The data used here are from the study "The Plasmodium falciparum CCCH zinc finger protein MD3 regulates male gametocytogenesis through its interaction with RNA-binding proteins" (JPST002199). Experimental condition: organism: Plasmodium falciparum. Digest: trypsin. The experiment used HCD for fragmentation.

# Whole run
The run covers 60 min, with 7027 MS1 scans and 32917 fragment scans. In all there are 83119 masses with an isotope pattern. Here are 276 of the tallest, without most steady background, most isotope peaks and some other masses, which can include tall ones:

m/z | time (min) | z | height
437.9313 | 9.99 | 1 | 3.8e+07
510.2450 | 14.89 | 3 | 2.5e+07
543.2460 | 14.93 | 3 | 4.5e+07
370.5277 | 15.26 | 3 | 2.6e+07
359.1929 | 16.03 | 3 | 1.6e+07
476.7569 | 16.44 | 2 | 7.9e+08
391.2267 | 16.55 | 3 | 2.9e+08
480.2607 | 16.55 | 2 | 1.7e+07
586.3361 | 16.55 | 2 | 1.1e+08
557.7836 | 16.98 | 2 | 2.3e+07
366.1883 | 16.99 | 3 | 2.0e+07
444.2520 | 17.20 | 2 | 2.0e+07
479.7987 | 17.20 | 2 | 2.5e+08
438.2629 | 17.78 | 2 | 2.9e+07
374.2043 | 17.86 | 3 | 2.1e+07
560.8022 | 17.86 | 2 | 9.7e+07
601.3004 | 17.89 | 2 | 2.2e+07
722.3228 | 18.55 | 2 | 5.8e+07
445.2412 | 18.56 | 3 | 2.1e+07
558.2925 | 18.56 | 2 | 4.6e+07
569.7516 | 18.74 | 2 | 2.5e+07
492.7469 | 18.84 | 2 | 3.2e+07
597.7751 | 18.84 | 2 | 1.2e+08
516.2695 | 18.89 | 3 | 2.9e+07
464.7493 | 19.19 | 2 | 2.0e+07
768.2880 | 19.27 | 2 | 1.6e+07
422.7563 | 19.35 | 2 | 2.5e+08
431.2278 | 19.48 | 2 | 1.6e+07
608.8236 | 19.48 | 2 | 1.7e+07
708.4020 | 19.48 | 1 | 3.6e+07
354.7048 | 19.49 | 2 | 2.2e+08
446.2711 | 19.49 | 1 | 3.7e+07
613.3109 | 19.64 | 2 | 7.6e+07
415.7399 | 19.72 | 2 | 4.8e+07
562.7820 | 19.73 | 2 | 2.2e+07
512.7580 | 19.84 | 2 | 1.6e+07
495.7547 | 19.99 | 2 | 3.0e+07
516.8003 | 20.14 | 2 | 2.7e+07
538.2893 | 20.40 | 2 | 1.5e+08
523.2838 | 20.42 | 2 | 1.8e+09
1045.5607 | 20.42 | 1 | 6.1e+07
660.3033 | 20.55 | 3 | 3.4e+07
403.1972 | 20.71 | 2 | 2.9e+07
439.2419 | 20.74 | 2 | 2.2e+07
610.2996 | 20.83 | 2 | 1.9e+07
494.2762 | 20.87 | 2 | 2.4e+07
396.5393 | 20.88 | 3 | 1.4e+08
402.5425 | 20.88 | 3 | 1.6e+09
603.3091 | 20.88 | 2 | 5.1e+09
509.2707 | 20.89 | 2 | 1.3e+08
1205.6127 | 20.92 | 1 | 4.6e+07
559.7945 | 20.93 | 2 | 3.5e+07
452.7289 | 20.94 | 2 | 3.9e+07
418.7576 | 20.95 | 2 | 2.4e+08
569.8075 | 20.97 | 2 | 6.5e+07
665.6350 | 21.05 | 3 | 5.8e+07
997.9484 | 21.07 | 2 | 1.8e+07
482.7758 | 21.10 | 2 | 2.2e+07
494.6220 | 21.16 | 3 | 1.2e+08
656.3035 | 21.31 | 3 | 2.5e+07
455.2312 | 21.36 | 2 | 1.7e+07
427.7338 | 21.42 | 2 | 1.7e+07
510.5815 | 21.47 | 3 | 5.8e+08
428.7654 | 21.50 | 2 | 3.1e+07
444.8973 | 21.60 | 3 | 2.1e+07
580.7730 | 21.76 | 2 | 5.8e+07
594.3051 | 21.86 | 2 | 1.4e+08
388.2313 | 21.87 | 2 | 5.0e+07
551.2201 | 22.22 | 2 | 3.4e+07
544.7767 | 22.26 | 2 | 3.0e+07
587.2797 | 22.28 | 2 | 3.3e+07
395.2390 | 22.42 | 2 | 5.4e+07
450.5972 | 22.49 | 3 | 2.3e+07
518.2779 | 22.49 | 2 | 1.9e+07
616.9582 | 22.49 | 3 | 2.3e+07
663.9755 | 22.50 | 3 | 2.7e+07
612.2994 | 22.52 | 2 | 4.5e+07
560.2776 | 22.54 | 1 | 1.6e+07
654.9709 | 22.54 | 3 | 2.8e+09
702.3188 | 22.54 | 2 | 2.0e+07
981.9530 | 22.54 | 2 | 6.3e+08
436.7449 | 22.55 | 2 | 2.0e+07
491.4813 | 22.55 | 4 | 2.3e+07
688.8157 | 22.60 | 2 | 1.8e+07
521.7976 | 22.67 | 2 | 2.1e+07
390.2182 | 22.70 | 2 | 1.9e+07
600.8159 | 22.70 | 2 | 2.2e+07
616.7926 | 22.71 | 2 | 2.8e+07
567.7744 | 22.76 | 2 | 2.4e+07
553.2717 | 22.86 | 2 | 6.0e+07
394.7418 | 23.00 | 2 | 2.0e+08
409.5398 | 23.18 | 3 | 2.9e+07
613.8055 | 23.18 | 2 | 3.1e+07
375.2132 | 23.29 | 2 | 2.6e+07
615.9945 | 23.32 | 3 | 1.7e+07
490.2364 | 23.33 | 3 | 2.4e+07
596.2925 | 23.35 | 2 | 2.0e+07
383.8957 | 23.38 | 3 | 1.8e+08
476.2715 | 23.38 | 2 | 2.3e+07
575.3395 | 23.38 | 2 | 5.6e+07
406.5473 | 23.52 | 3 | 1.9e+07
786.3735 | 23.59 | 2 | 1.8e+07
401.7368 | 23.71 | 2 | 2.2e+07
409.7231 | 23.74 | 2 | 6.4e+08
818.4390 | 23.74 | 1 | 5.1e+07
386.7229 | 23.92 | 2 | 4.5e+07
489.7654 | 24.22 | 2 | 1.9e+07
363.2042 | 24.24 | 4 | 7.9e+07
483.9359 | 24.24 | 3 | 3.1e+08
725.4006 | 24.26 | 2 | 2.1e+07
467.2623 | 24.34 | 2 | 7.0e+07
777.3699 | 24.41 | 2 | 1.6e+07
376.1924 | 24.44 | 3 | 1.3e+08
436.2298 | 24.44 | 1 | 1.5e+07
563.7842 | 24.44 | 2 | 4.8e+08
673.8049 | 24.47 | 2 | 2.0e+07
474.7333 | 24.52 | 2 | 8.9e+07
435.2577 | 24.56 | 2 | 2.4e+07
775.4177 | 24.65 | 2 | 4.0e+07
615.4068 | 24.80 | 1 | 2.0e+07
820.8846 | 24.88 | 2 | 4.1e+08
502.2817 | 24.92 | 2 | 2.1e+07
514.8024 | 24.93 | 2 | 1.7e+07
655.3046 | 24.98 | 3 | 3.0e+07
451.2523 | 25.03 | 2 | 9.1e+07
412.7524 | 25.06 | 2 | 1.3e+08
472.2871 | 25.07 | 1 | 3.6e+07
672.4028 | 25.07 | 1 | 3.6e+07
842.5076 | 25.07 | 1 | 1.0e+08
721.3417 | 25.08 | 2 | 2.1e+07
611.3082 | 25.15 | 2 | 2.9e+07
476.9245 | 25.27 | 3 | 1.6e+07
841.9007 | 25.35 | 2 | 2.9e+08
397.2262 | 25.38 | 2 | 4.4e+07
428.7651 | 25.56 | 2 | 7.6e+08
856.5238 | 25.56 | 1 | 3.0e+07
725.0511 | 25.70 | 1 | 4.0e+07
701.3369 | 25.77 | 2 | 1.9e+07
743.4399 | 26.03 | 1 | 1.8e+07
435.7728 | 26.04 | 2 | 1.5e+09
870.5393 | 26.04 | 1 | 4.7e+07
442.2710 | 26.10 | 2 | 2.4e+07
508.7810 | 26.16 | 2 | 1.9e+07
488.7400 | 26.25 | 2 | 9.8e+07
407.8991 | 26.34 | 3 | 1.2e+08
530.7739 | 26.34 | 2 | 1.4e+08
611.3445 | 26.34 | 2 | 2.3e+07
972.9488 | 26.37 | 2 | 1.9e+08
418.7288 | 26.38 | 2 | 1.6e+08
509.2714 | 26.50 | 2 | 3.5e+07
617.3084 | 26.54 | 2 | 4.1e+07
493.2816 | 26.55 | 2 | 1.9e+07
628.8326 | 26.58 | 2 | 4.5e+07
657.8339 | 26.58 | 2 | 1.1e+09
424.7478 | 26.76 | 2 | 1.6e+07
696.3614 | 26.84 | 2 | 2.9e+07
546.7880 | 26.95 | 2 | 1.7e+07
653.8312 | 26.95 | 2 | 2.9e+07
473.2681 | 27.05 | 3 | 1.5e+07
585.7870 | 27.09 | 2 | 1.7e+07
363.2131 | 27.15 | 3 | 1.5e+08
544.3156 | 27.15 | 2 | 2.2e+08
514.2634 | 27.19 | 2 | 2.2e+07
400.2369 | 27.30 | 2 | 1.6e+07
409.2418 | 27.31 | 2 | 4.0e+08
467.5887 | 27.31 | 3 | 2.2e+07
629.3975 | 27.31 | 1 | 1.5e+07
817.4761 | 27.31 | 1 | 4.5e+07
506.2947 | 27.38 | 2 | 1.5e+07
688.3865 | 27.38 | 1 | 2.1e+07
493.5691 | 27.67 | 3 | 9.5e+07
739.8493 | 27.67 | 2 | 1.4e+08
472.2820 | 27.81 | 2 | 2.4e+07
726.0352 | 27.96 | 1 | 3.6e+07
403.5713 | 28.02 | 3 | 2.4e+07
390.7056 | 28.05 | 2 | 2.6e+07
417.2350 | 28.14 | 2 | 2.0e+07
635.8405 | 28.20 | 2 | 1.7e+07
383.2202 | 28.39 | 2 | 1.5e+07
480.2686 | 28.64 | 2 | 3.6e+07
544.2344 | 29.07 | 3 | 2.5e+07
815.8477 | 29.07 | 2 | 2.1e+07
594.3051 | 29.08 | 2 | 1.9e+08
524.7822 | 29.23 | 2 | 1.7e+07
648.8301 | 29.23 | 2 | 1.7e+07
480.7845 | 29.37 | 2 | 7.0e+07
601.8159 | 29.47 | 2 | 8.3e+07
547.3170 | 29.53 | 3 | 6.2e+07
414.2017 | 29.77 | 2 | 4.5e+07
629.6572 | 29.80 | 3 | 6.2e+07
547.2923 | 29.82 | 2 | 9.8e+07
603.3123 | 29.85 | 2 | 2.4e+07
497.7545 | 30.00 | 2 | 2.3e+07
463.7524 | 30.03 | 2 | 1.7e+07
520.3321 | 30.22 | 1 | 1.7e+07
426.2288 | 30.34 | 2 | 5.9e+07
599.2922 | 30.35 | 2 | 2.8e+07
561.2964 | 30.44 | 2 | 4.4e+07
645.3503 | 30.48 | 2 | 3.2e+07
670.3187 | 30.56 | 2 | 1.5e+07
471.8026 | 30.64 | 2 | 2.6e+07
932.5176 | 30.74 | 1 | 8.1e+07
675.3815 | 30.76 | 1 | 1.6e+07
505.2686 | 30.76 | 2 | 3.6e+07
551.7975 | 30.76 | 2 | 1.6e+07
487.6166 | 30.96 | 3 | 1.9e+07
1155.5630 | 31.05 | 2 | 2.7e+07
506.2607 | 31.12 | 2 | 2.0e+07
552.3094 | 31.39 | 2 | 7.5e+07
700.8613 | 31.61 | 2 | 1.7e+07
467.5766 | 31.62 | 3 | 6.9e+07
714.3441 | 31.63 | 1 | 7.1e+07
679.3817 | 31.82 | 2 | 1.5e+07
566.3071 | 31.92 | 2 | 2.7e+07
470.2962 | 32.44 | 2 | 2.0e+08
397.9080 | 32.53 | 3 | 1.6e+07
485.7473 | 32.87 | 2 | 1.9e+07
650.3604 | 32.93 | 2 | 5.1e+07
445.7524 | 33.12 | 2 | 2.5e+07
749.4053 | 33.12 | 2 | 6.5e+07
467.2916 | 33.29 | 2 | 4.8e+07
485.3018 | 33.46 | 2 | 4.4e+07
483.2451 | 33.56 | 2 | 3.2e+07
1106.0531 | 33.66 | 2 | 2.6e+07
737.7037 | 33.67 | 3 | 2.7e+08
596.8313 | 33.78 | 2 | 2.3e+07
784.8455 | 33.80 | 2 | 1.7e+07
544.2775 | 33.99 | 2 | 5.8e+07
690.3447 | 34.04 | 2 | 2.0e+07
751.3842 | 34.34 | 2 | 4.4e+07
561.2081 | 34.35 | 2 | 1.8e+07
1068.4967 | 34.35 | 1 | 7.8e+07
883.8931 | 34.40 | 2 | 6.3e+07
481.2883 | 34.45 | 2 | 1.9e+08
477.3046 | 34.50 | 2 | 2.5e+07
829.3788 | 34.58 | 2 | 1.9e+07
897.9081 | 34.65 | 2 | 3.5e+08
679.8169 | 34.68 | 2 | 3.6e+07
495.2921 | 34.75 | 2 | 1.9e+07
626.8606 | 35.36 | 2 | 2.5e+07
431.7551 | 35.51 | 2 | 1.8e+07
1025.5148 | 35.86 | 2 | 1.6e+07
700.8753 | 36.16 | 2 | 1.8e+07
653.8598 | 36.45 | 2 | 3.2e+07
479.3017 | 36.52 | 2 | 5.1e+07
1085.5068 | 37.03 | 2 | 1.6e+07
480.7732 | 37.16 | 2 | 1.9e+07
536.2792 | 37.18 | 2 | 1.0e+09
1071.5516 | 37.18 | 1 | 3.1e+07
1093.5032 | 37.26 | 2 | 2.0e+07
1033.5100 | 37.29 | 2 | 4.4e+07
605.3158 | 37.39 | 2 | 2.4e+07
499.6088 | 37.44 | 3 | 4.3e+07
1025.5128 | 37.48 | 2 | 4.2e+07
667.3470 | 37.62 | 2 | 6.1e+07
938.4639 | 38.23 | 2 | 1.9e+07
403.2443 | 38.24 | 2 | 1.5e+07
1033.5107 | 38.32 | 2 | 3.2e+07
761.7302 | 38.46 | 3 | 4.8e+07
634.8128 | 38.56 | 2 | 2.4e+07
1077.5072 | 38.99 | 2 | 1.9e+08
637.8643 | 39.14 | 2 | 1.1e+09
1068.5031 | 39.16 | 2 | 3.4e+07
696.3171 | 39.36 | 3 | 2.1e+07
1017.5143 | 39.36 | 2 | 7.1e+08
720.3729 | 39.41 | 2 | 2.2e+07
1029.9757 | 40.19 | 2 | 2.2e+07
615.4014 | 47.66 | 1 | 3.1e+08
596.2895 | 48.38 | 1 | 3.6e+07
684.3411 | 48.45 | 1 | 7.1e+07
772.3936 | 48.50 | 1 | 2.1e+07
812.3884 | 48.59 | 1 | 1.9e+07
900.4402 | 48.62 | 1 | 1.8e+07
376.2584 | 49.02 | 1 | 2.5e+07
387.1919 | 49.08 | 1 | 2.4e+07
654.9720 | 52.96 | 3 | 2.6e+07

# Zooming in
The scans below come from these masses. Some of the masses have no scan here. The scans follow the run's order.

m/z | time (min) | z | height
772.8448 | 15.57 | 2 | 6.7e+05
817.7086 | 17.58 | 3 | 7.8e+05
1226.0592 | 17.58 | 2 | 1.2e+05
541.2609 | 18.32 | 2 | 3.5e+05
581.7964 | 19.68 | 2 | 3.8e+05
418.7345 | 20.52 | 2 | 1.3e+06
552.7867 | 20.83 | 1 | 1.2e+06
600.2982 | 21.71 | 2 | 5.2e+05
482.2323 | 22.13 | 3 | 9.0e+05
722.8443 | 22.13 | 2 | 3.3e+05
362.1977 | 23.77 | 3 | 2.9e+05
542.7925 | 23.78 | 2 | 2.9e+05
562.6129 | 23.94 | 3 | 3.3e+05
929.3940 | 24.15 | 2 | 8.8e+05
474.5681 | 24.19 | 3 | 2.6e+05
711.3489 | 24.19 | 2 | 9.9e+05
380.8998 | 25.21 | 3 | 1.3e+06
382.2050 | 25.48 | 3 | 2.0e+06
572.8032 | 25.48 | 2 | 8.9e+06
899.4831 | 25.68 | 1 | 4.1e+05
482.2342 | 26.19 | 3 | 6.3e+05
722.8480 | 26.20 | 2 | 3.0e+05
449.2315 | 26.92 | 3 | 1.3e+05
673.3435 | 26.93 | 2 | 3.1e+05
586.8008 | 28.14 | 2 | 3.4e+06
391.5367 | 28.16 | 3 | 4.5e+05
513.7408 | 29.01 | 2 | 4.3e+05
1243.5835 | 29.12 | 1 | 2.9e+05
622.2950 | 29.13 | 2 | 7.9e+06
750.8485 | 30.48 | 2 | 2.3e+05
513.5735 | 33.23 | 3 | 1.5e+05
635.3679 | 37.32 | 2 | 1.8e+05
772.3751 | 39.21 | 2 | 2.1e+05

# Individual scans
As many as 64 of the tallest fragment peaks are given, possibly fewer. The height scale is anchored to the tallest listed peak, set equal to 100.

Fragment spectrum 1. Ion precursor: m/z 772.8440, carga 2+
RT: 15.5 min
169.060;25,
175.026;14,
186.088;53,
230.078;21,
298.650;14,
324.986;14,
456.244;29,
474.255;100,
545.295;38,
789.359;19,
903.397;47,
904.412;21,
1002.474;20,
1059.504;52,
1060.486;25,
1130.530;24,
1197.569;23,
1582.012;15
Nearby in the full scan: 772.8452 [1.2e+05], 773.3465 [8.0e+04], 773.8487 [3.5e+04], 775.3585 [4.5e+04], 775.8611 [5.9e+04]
Assigned peaks:
mz,ion
474.255,y4
545.295,y5 +A
789.359,y7 +DE
903.397,y8 +N
1002.474,y9 +V
1059.504,y10 +G
1130.530,y11 +A
186.088,b2 +GQ
456.244,y4-H2O
169.060,b2-NH3
230.078,int. ND
Top hit: GQNDAGVNDEAPTEK (0.99)

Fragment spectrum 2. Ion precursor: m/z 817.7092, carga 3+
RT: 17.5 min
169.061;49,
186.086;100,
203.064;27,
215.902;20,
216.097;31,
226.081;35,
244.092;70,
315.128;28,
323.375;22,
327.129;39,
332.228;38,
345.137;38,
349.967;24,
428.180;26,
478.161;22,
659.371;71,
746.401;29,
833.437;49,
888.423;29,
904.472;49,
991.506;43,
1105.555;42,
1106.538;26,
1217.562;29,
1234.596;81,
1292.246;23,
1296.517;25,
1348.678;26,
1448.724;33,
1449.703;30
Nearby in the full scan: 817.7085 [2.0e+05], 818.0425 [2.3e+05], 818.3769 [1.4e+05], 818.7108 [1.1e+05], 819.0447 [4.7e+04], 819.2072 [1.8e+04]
Assigned peaks:
mz,ion
332.228,y3 +GKK
659.371,y6 +PTE
746.401,y7 +S
833.437,y8 +S
904.472,y9 +A
991.506,y10 +S
1105.555,y11 +N
1234.596,y12 +E
1448.724,y14 +TI
186.086,b2 +AN
315.128,b3 +E
1217.562,y12-NH3
888.423,y17-NH3²⁺
169.061,b2-NH3
216.097,int. TN
226.081,int. NE-H2O
244.092,int. NE
327.129,int. NET-H2O
345.137,int. NET
Top hit: ANETNETNETIENSASSPTEGKK (0.99)

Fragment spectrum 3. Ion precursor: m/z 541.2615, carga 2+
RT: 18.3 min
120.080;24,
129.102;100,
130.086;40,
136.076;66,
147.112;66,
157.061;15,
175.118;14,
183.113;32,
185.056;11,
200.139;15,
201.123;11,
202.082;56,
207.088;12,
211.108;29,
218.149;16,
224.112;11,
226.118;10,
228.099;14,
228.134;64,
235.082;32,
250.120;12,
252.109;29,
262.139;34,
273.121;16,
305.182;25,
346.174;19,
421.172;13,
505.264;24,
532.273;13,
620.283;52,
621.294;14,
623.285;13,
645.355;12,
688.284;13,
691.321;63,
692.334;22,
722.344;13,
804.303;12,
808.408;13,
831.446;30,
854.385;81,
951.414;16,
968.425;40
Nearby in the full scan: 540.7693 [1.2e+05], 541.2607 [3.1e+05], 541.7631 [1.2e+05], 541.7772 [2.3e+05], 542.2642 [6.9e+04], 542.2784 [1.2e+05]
Assigned peaks:
mz,ion
147.112,y1 +K
218.149,y2 +A
305.182,y3 +S
505.264,y5 +AE
620.283,y6 +D
691.321,y7 +A
854.385,y8 +Y
968.425,y9 +N
228.134,b2 +IN
129.102,y1-H2O
130.086,y1-NH3
201.123,y2-NH3
951.414,y9-NH3
211.108,b2-NH3
200.139,a2
421.172,int. YADA
136.076,Imm-Y
Top hit: INYADAESAK (0.99)

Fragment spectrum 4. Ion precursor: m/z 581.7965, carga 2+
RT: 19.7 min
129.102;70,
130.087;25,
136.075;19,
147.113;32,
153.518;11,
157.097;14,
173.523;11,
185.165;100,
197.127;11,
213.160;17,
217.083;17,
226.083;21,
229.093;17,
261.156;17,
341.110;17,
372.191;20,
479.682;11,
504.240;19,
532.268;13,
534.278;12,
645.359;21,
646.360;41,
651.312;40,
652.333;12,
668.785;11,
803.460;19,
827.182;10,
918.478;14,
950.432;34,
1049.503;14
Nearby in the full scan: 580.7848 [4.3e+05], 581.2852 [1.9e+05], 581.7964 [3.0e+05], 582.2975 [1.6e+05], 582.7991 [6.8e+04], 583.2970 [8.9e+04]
Assigned peaks:
mz,ion
147.113,y1 +K
261.156,y2 +N
504.240,y4 +DQ
651.312,y5 +F
950.432,y8 +NNA
1049.503,y9 +V
213.160,b2 +IV
129.102,y1-H2O
130.087,y1-NH3
372.191,y3-NH3
185.165,a2
229.093,int. NN
Top hit: IVNNAFDQNK (0.99)

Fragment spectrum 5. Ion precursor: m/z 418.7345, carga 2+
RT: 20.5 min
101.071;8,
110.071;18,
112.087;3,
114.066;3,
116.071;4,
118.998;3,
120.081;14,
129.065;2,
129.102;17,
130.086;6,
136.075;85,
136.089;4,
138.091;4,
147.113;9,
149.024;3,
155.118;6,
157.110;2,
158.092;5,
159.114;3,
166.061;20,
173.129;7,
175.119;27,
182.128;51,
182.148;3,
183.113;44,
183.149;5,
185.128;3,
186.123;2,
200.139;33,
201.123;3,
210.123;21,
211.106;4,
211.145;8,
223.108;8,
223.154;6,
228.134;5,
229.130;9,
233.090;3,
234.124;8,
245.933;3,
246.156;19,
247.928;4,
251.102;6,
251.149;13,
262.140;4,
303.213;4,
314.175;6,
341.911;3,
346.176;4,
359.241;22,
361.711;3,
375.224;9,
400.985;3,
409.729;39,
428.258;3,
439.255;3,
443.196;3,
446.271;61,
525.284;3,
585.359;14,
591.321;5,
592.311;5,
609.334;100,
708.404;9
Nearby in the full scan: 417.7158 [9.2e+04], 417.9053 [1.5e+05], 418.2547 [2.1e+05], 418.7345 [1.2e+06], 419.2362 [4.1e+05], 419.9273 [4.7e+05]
Assigned peaks:
mz,ion
175.119,y1 +R
246.156,y2 +A
359.241,y3 +I
446.271,y4 +S
609.334,y5 +Y
708.404,y6 +V
228.134,b2 +QV
157.110,y1-H2O
158.092,y1-NH3
229.130,y2-NH3
428.258,y4-H2O
592.311,y5-NH3
210.123,b2-H2O
211.106,b2-NH3
101.071,a1
200.139,a2
409.729,precursor-H2O²⁺
173.129,int. SI-CO
183.113,int. SI-H2O
185.128,int. IA
201.123,int. SI
223.108,int. YS-CO
233.090,int. YS-H2O
251.102,int. YS
112.087,Imm-R-NH3
136.075,Imm-Y
Top hit: QVYSIAR (0.99)

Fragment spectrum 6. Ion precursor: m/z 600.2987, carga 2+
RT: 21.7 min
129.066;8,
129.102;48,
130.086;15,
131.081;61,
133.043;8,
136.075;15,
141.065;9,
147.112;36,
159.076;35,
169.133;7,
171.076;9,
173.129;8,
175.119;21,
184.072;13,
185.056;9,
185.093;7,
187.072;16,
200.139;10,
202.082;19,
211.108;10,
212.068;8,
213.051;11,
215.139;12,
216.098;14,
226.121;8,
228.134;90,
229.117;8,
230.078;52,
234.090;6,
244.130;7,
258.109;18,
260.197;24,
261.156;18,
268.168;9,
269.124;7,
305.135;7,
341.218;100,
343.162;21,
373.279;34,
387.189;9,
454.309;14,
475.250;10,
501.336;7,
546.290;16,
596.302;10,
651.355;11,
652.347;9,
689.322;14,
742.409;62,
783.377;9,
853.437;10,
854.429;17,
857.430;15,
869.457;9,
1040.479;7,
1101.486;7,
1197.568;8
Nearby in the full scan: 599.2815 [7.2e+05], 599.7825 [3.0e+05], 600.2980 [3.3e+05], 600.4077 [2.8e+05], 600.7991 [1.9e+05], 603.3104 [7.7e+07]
Assigned peaks:
mz,ion
147.112,y1 +K
475.250,y4 +AQE
546.290,y5 +A
742.409,y7 +PV
857.430,y8 +D
230.078,b2 +ND
343.162,b3 +L
129.102,y1-H2O
130.086,y1-NH3
387.189,y3-NH3
212.068,b2-H2O
213.051,b2-NH3
202.082,a2
268.168,int. PVA
596.302,int. PVAAQE
Top hit: NDLDPVAAQEK (0.99)

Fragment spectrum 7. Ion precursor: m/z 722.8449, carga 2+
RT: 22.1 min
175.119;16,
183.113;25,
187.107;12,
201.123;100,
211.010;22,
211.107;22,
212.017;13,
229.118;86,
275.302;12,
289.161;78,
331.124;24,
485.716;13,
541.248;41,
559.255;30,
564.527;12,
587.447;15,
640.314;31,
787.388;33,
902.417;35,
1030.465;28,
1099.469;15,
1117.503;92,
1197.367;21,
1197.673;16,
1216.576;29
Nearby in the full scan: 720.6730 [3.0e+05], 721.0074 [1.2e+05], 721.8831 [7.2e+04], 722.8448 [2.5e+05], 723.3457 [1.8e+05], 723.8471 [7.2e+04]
Assigned peaks:
mz,ion
175.119,y1 +R
289.161,y2 +N
541.248,y4 +HD
640.314,y5 +V
787.388,y6 +F
902.417,y7 +D
1030.465,y8 +Q
1117.503,y9 +S
559.255,y9²⁺
1216.576,y10 +V
229.118,b2 +EV
211.107,b2-H2O
201.123,a2
187.107,int. VS
331.124,int. SQD
Top hit: EVVSQDFVHDNR (0.99)

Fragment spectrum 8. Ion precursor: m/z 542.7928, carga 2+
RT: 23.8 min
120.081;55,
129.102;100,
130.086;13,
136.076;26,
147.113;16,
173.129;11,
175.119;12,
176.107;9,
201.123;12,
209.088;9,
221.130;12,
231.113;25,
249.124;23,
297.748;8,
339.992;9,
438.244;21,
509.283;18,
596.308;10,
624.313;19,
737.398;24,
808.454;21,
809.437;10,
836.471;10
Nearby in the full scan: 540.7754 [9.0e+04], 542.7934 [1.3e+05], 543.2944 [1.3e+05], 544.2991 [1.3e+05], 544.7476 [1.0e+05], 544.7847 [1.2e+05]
Assigned peaks:
mz,ion
147.113,y1 +K
438.244,y4 +PGH
509.283,y5 +A
624.313,y6 +D
737.398,y7 +I
836.471,y8 +V
249.124,b2 +FT
129.102,y1-H2O
130.086,y1-NH3
231.113,b2-H2O
221.130,a2
173.129,int. TV-CO
201.123,int. TV
120.081,Imm-F
Top hit: FTVIDAPGHK (0.99)

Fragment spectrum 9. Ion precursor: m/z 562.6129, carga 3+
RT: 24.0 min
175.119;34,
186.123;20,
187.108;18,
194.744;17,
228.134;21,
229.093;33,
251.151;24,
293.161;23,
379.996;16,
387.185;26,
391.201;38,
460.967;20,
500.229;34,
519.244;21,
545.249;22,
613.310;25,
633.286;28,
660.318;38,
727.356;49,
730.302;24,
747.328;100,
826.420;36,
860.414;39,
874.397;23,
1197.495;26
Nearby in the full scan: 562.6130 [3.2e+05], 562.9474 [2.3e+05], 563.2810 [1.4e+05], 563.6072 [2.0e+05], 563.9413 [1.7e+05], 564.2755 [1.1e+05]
Assigned peaks:
mz,ion
519.244,y4
633.286,y5 +N
747.328,y6 +N
860.414,y7 +L
500.229,b4
613.310,b5 +I
727.356,b6 +N
826.420,b7 +V
387.185,y3-H2O
730.302,y6-NH3
228.134,int. NI
229.093,int. NN
Top hit: FTHNINVLNNNEEK (0.99)

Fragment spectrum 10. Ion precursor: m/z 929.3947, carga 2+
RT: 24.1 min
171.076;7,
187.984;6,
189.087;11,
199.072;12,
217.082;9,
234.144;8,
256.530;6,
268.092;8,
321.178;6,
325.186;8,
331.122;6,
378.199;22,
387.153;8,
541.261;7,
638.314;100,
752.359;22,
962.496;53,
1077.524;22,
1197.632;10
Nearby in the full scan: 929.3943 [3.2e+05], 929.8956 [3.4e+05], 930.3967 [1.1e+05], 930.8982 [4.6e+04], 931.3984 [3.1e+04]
Assigned peaks:
mz,ion
234.144,y2 +SK
321.178,y3 +S
378.199,y4 +G
541.261,y5 +Y
638.314,y6 +P
752.359,y7 +N
962.496,y9 +PL
1077.524,y10 +D
217.082,b2 +DT
199.072,b2-H2O
387.153,b4-H2O
189.087,a2
325.186,int. PLN
Top hit: DTSTNDM[+15.9949]DPLNPYGSSK (0.99)

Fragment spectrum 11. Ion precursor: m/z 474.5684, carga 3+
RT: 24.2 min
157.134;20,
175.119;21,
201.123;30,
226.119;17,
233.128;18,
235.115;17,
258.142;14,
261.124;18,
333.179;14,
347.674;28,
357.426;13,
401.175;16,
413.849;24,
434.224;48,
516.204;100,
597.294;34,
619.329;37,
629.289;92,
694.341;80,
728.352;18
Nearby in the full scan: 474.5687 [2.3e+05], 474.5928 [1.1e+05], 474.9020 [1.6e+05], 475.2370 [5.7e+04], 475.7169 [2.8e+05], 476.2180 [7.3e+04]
Assigned peaks:
mz,ion
333.179,y3 +GEK
434.224,y4 +T
597.294,y5 +Y
694.341,y6 +P
347.674,y6²⁺
401.175,b3 +DRE
516.204,b4 +D
629.289,b5 +L
728.352,b6 +V
258.142,y2-H2O
233.128,int. PY-CO
261.124,int. PY
Top hit: DREDLVPYTGEK (0.99)

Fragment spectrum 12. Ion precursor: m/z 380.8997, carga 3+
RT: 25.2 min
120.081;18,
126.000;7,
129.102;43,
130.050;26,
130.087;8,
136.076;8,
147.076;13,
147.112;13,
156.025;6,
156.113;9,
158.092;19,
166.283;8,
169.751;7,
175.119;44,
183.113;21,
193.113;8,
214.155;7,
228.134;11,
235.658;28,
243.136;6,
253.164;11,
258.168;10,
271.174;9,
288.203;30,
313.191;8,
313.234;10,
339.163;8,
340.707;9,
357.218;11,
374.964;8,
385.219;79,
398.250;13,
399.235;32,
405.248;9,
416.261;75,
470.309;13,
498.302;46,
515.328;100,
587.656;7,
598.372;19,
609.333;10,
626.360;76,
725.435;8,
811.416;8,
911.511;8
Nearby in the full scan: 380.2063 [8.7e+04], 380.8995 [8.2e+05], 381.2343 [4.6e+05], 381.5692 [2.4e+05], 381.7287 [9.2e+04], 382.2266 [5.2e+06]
Assigned peaks:
mz,ion
175.119,y1 +R
288.203,y2 +L
416.261,y3 +Q
515.328,y4 +V
258.168,y4²⁺
385.219,b3 +IRD
193.113,b3²⁺
498.302,b4 +L
626.360,b5 +Q
725.435,b6 +V
158.092,y1-NH3
271.174,y2-NH3
398.250,y3-H2O
399.235,y3-NH3
253.164,b2-NH3
609.333,b5-NH3
470.309,a4
228.134,int. QV
Top hit: IRDLQVQLR (0.99)

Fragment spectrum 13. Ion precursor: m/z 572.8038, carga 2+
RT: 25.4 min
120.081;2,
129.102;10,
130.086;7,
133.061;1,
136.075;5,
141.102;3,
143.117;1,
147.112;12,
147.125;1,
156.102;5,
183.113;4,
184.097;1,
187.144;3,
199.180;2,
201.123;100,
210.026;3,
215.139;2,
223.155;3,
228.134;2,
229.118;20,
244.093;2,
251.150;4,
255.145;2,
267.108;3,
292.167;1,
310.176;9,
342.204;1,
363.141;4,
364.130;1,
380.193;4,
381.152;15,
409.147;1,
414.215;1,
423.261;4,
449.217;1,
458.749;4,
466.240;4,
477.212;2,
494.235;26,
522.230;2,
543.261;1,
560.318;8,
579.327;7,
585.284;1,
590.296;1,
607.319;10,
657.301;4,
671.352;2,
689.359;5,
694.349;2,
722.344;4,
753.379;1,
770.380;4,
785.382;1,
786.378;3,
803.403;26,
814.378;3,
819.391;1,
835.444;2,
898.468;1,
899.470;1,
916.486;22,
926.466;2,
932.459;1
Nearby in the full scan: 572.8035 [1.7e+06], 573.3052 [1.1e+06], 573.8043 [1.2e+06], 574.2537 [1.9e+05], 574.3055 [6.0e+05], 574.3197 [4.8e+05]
Assigned peaks:
mz,ion
147.112,y1 +K
310.176,y2 +Y
423.261,y3 +I
560.318,y4 +H
689.359,y5 +E
803.403,y6 +N
916.486,y7 +I
458.749,y7²⁺
229.118,b2 +DI
342.204,b3 +I
585.284,b5 +NE
722.344,b6 +H
129.102,y1-H2O
130.086,y1-NH3
292.167,y2-H2O
671.352,y5-H2O
786.378,y6-NH3
898.468,y7-H2O
899.470,y7-NH3
201.123,a2
694.349,a6
223.155,int. HI-CO
228.134,int. IN
244.093,int. NE
251.150,int. HI
267.108,int. EH
363.141,int. NEH-H2O
380.193,int. EHI
381.152,int. NEH
414.215,int. HIY
494.235,int. INEH
136.075,Imm-Y
Top hit: DIINEHIYK (0.99)

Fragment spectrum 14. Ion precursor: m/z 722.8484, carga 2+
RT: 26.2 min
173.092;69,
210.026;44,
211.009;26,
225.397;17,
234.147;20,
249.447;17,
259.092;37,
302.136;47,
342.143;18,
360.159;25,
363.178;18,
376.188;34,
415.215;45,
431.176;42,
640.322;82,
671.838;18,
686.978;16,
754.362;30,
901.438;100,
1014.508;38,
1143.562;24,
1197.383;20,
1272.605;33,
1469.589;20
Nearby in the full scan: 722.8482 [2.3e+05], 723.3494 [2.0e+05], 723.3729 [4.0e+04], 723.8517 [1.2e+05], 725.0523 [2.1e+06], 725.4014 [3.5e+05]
Assigned peaks:
mz,ion
415.215,y3 +HMK
640.322,y5 +PQ
754.362,y6 +N
901.438,y7 +F
1014.508,y8 +I
1143.562,y9 +E
1272.605,y10 +E
173.092,b2 +TA
302.136,b3 +E
431.176,b4 +E
259.092,int. EE
363.178,int. PQH
Top hit: TAEEIFNPQHMK (0.99)

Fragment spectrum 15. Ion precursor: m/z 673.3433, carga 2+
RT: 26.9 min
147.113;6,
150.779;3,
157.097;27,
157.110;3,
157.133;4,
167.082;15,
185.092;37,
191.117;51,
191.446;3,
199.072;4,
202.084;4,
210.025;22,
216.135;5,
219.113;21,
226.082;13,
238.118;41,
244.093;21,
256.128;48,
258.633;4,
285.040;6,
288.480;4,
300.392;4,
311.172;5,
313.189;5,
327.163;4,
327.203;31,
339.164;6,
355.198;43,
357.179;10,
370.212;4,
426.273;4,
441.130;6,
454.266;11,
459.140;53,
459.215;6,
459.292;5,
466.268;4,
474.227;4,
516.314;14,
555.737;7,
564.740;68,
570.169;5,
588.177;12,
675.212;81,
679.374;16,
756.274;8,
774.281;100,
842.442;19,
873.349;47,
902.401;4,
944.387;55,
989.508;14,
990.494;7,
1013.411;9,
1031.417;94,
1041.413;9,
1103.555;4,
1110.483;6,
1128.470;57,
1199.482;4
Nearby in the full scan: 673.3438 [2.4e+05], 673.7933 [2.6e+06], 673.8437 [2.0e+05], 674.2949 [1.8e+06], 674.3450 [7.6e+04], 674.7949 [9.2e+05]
Assigned peaks:
mz,ion
147.113,y1 +K
459.292,y4 +PSK
516.314,y5 +G
679.374,y6 +Y
842.442,y7 +Y
989.508,y8 +F
244.093,b2 +EN
357.179,b3 +L
226.082,b2-H2O
339.164,b3-H2O
Top hit: ENLFYYGPSKK (0.90)

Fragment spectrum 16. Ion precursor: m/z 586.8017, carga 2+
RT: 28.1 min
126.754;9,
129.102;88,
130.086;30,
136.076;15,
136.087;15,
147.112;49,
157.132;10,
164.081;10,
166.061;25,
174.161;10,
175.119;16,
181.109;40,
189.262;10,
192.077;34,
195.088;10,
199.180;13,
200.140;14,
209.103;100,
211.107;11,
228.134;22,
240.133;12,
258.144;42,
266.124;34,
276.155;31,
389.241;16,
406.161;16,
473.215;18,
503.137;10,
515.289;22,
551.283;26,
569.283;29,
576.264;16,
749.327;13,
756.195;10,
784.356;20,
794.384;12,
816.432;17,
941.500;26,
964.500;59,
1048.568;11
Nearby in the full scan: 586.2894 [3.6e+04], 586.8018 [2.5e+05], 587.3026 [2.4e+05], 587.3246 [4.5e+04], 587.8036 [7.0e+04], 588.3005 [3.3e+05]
Assigned peaks:
mz,ion
147.112,y1 +K
276.155,y2 +E
389.241,y3 +I
794.384,y6 +FEE
964.500,y8 +GL
551.283,y9²⁺ +H
209.103,b2 +AH
266.124,b3 +G
784.356,b7
129.102,y1-H2O
130.086,y1-NH3
258.144,y2-H2O
181.109,a2
195.088,int. HG
406.161,int. FEE
Top hit: AHGLFEEIEK (0.99)

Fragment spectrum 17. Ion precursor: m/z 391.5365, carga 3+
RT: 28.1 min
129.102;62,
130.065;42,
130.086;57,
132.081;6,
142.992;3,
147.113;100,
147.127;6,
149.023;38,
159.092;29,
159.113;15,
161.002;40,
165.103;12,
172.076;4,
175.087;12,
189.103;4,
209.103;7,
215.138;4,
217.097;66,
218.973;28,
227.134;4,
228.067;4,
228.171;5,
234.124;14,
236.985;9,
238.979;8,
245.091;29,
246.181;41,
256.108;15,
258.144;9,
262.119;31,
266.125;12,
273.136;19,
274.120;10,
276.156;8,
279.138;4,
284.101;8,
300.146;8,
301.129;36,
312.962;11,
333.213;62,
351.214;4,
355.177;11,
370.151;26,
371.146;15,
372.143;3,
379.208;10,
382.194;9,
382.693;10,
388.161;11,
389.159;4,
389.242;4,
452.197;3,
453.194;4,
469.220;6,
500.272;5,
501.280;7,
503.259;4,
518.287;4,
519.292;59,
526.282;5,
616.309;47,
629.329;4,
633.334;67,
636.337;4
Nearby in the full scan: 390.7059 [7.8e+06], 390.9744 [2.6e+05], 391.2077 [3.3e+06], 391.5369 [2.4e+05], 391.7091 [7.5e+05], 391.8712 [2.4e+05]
Same neutral mass as scan 16, at another charge and at about the same time. Shared peaks include scan 16's b2, b3, y1, y2 and y3.
Assigned peaks:
mz,ion
147.113,y1 +K
276.156,y2 +E
389.242,y3 +I
518.287,y4 +E
209.103,b2 +AH
266.125,b3 +G
379.208,b4 +L
526.282,b5 +F
129.102,y1-H2O
130.086,y1-NH3
258.144,y2-H2O
500.272,y4-H2O
351.214,a4
Top hit: AHGLFEEIEK (0.99)

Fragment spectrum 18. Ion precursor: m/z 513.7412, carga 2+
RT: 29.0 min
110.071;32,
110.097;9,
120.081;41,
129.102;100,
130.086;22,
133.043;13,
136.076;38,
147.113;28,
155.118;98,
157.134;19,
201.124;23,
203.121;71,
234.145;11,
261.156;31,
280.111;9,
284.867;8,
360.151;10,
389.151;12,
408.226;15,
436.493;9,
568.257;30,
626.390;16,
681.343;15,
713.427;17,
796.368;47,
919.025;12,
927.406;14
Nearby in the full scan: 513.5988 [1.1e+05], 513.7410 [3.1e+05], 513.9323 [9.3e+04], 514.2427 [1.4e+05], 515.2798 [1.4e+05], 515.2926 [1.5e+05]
Assigned peaks:
mz,ion
147.113,y1 +K
261.156,y2 +N
408.226,y3 +F
568.257,y4 +C[+57.0215]
681.343,y5 +I
796.368,y6 +D
927.406,y7 +M
129.102,y1-H2O
130.086,y1-NH3
203.121,a2
389.151,int. DIC[+57.0215]
120.081,Imm-F
133.043,Imm-C(cam)
Top hit: VMDIC[+57.0215]FNK (0.99)

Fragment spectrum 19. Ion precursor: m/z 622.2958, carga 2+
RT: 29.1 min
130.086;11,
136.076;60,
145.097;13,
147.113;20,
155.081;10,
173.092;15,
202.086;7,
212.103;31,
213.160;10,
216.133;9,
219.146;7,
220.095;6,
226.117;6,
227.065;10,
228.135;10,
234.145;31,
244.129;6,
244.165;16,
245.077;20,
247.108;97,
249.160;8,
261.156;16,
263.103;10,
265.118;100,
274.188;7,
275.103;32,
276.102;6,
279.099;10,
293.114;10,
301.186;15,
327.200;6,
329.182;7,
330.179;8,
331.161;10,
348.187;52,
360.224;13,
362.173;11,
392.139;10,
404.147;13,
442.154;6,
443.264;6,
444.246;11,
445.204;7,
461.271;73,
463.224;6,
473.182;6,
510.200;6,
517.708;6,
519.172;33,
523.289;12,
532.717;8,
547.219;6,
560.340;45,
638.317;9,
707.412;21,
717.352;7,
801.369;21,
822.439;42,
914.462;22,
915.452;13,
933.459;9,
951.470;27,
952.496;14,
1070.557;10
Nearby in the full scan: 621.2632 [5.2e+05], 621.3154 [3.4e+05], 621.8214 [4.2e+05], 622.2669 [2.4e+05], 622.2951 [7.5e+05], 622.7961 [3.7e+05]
Assigned peaks:
mz,ion
147.113,y1 +K
234.145,y2 +S
348.187,y3 +N
461.271,y4 +L
560.340,y5 +V
707.412,y6 +F
822.439,y7 +D
951.470,y8 +E
293.114,b2 +EY
130.086,y1-NH3
216.133,y2-H2O
330.179,y3-H2O
331.161,y3-NH3
443.264,y4-H2O
444.246,y4-NH3
933.459,y8-H2O
275.103,b2-H2O
404.147,b3-H2O
519.172,b4-H2O
265.118,a2
213.160,int. VL
227.065,int. ED-H2O
228.135,int. LN
245.077,int. ED
263.103,int. DF
327.200,int. VLN
362.173,int. DFV
136.076,Imm-Y
Top hit: EYEDFVLNSK (0.99)

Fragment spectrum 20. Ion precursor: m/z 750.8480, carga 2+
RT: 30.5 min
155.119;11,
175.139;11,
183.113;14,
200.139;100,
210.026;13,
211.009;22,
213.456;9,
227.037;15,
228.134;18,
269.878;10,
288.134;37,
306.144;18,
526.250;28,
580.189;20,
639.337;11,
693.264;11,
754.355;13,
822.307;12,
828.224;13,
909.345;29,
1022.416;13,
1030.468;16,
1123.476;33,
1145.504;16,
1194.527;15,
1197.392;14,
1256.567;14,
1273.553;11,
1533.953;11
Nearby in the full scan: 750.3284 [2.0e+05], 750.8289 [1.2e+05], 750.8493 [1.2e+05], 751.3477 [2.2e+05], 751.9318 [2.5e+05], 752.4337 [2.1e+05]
Assigned peaks:
mz,ion
526.250,y4
639.337,y5 +I
754.355,y6 +D
1030.468,y8 +FE
1145.504,y9 +D
1273.553,y10 +Q
228.134,b2 +NI
200.139,a2
Top hit: NIQDFEDISYEK (0.99)

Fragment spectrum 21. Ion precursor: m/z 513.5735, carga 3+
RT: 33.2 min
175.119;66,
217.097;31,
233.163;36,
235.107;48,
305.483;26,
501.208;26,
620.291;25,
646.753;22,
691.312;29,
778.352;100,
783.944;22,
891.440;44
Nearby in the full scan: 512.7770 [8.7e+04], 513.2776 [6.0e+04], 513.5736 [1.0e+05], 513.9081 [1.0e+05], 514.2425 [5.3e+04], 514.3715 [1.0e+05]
Assigned peaks:
mz,ion
175.119,y1 +R
620.291,y5
691.312,y6 +A
778.352,y7 +S
891.440,y8 +I
235.107,a2
501.208,int. DFTH
Top hit: FDFTHISAGDC[+57.0215]LR (0.90)

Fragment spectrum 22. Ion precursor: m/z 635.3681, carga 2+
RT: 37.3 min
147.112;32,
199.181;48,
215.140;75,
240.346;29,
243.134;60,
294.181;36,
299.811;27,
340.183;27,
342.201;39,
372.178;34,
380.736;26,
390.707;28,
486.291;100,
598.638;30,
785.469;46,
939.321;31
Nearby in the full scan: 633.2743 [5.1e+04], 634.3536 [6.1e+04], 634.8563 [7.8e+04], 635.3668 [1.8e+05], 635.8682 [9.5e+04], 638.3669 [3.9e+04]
Assigned peaks:
mz,ion
147.112,y1 +K
486.291,y4 +PLE
785.469,y7 +LSV
243.134,b2 +IE
372.178,b3 +E
215.140,a2
340.183,int. PLE
Top hit: IEELLSVPLEK (0.99)

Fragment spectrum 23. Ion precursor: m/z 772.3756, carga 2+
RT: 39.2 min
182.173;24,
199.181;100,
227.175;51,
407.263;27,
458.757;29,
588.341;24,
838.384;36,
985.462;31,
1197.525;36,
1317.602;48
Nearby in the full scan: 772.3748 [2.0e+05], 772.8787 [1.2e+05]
Assigned peaks:
mz,ion
407.263,y3 +FIK
838.384,y7
985.462,y8 +F
227.175,b2 +LI
199.181,a2
Top hit: LISNMFDNSDFIK (0.90)

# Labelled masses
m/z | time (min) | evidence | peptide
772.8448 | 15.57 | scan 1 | GQNDAGVNDEAPTEK
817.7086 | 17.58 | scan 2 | ANETNETNETIENSASSPTEGKK
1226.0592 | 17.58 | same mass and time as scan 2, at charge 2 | ANETNETNETIENSASSPTEGKK
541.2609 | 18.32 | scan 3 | INYADAESAK
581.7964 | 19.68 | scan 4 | IVNNAFDQNK
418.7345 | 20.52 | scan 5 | QVYSIAR
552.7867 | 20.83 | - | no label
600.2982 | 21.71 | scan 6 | NDLDPVAAQEK
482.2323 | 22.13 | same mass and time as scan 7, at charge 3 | EVVSQDFVHDNR
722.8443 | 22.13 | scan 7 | EVVSQDFVHDNR
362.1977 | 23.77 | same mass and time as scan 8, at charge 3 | FTVIDAPGHK
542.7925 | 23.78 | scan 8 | FTVIDAPGHK
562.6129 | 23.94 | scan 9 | FTHNINVLNNNEEK
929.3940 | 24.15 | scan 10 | DTSTNDM[+15.9949]DPLNPYGSSK
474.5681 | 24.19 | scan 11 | DREDLVPYTGEK
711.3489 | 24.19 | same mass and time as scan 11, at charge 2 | DREDLVPYTGEK
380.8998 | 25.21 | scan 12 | IRDLQVQLR
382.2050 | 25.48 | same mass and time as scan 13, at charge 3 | DIINEHIYK
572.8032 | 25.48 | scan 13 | DIINEHIYK
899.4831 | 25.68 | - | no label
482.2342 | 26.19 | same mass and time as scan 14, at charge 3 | TAEEIFNPQHMK
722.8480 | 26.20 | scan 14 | TAEEIFNPQHMK
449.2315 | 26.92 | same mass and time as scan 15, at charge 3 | ENLFYYGPSKK
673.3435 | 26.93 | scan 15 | ENLFYYGPSKK
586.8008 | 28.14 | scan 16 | AHGLFEEIEK
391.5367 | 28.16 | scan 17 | AHGLFEEIEK
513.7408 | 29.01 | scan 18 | VMDIC[+57.0215]FNK
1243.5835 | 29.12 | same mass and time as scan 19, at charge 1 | EYEDFVLNSK
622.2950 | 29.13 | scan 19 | EYEDFVLNSK
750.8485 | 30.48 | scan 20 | NIQDFEDISYEK
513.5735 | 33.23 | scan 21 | FDFTHISAGDC[+57.0215]LR
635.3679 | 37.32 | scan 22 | IEELLSVPLEK
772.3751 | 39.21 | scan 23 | LISNMFDNSDFIK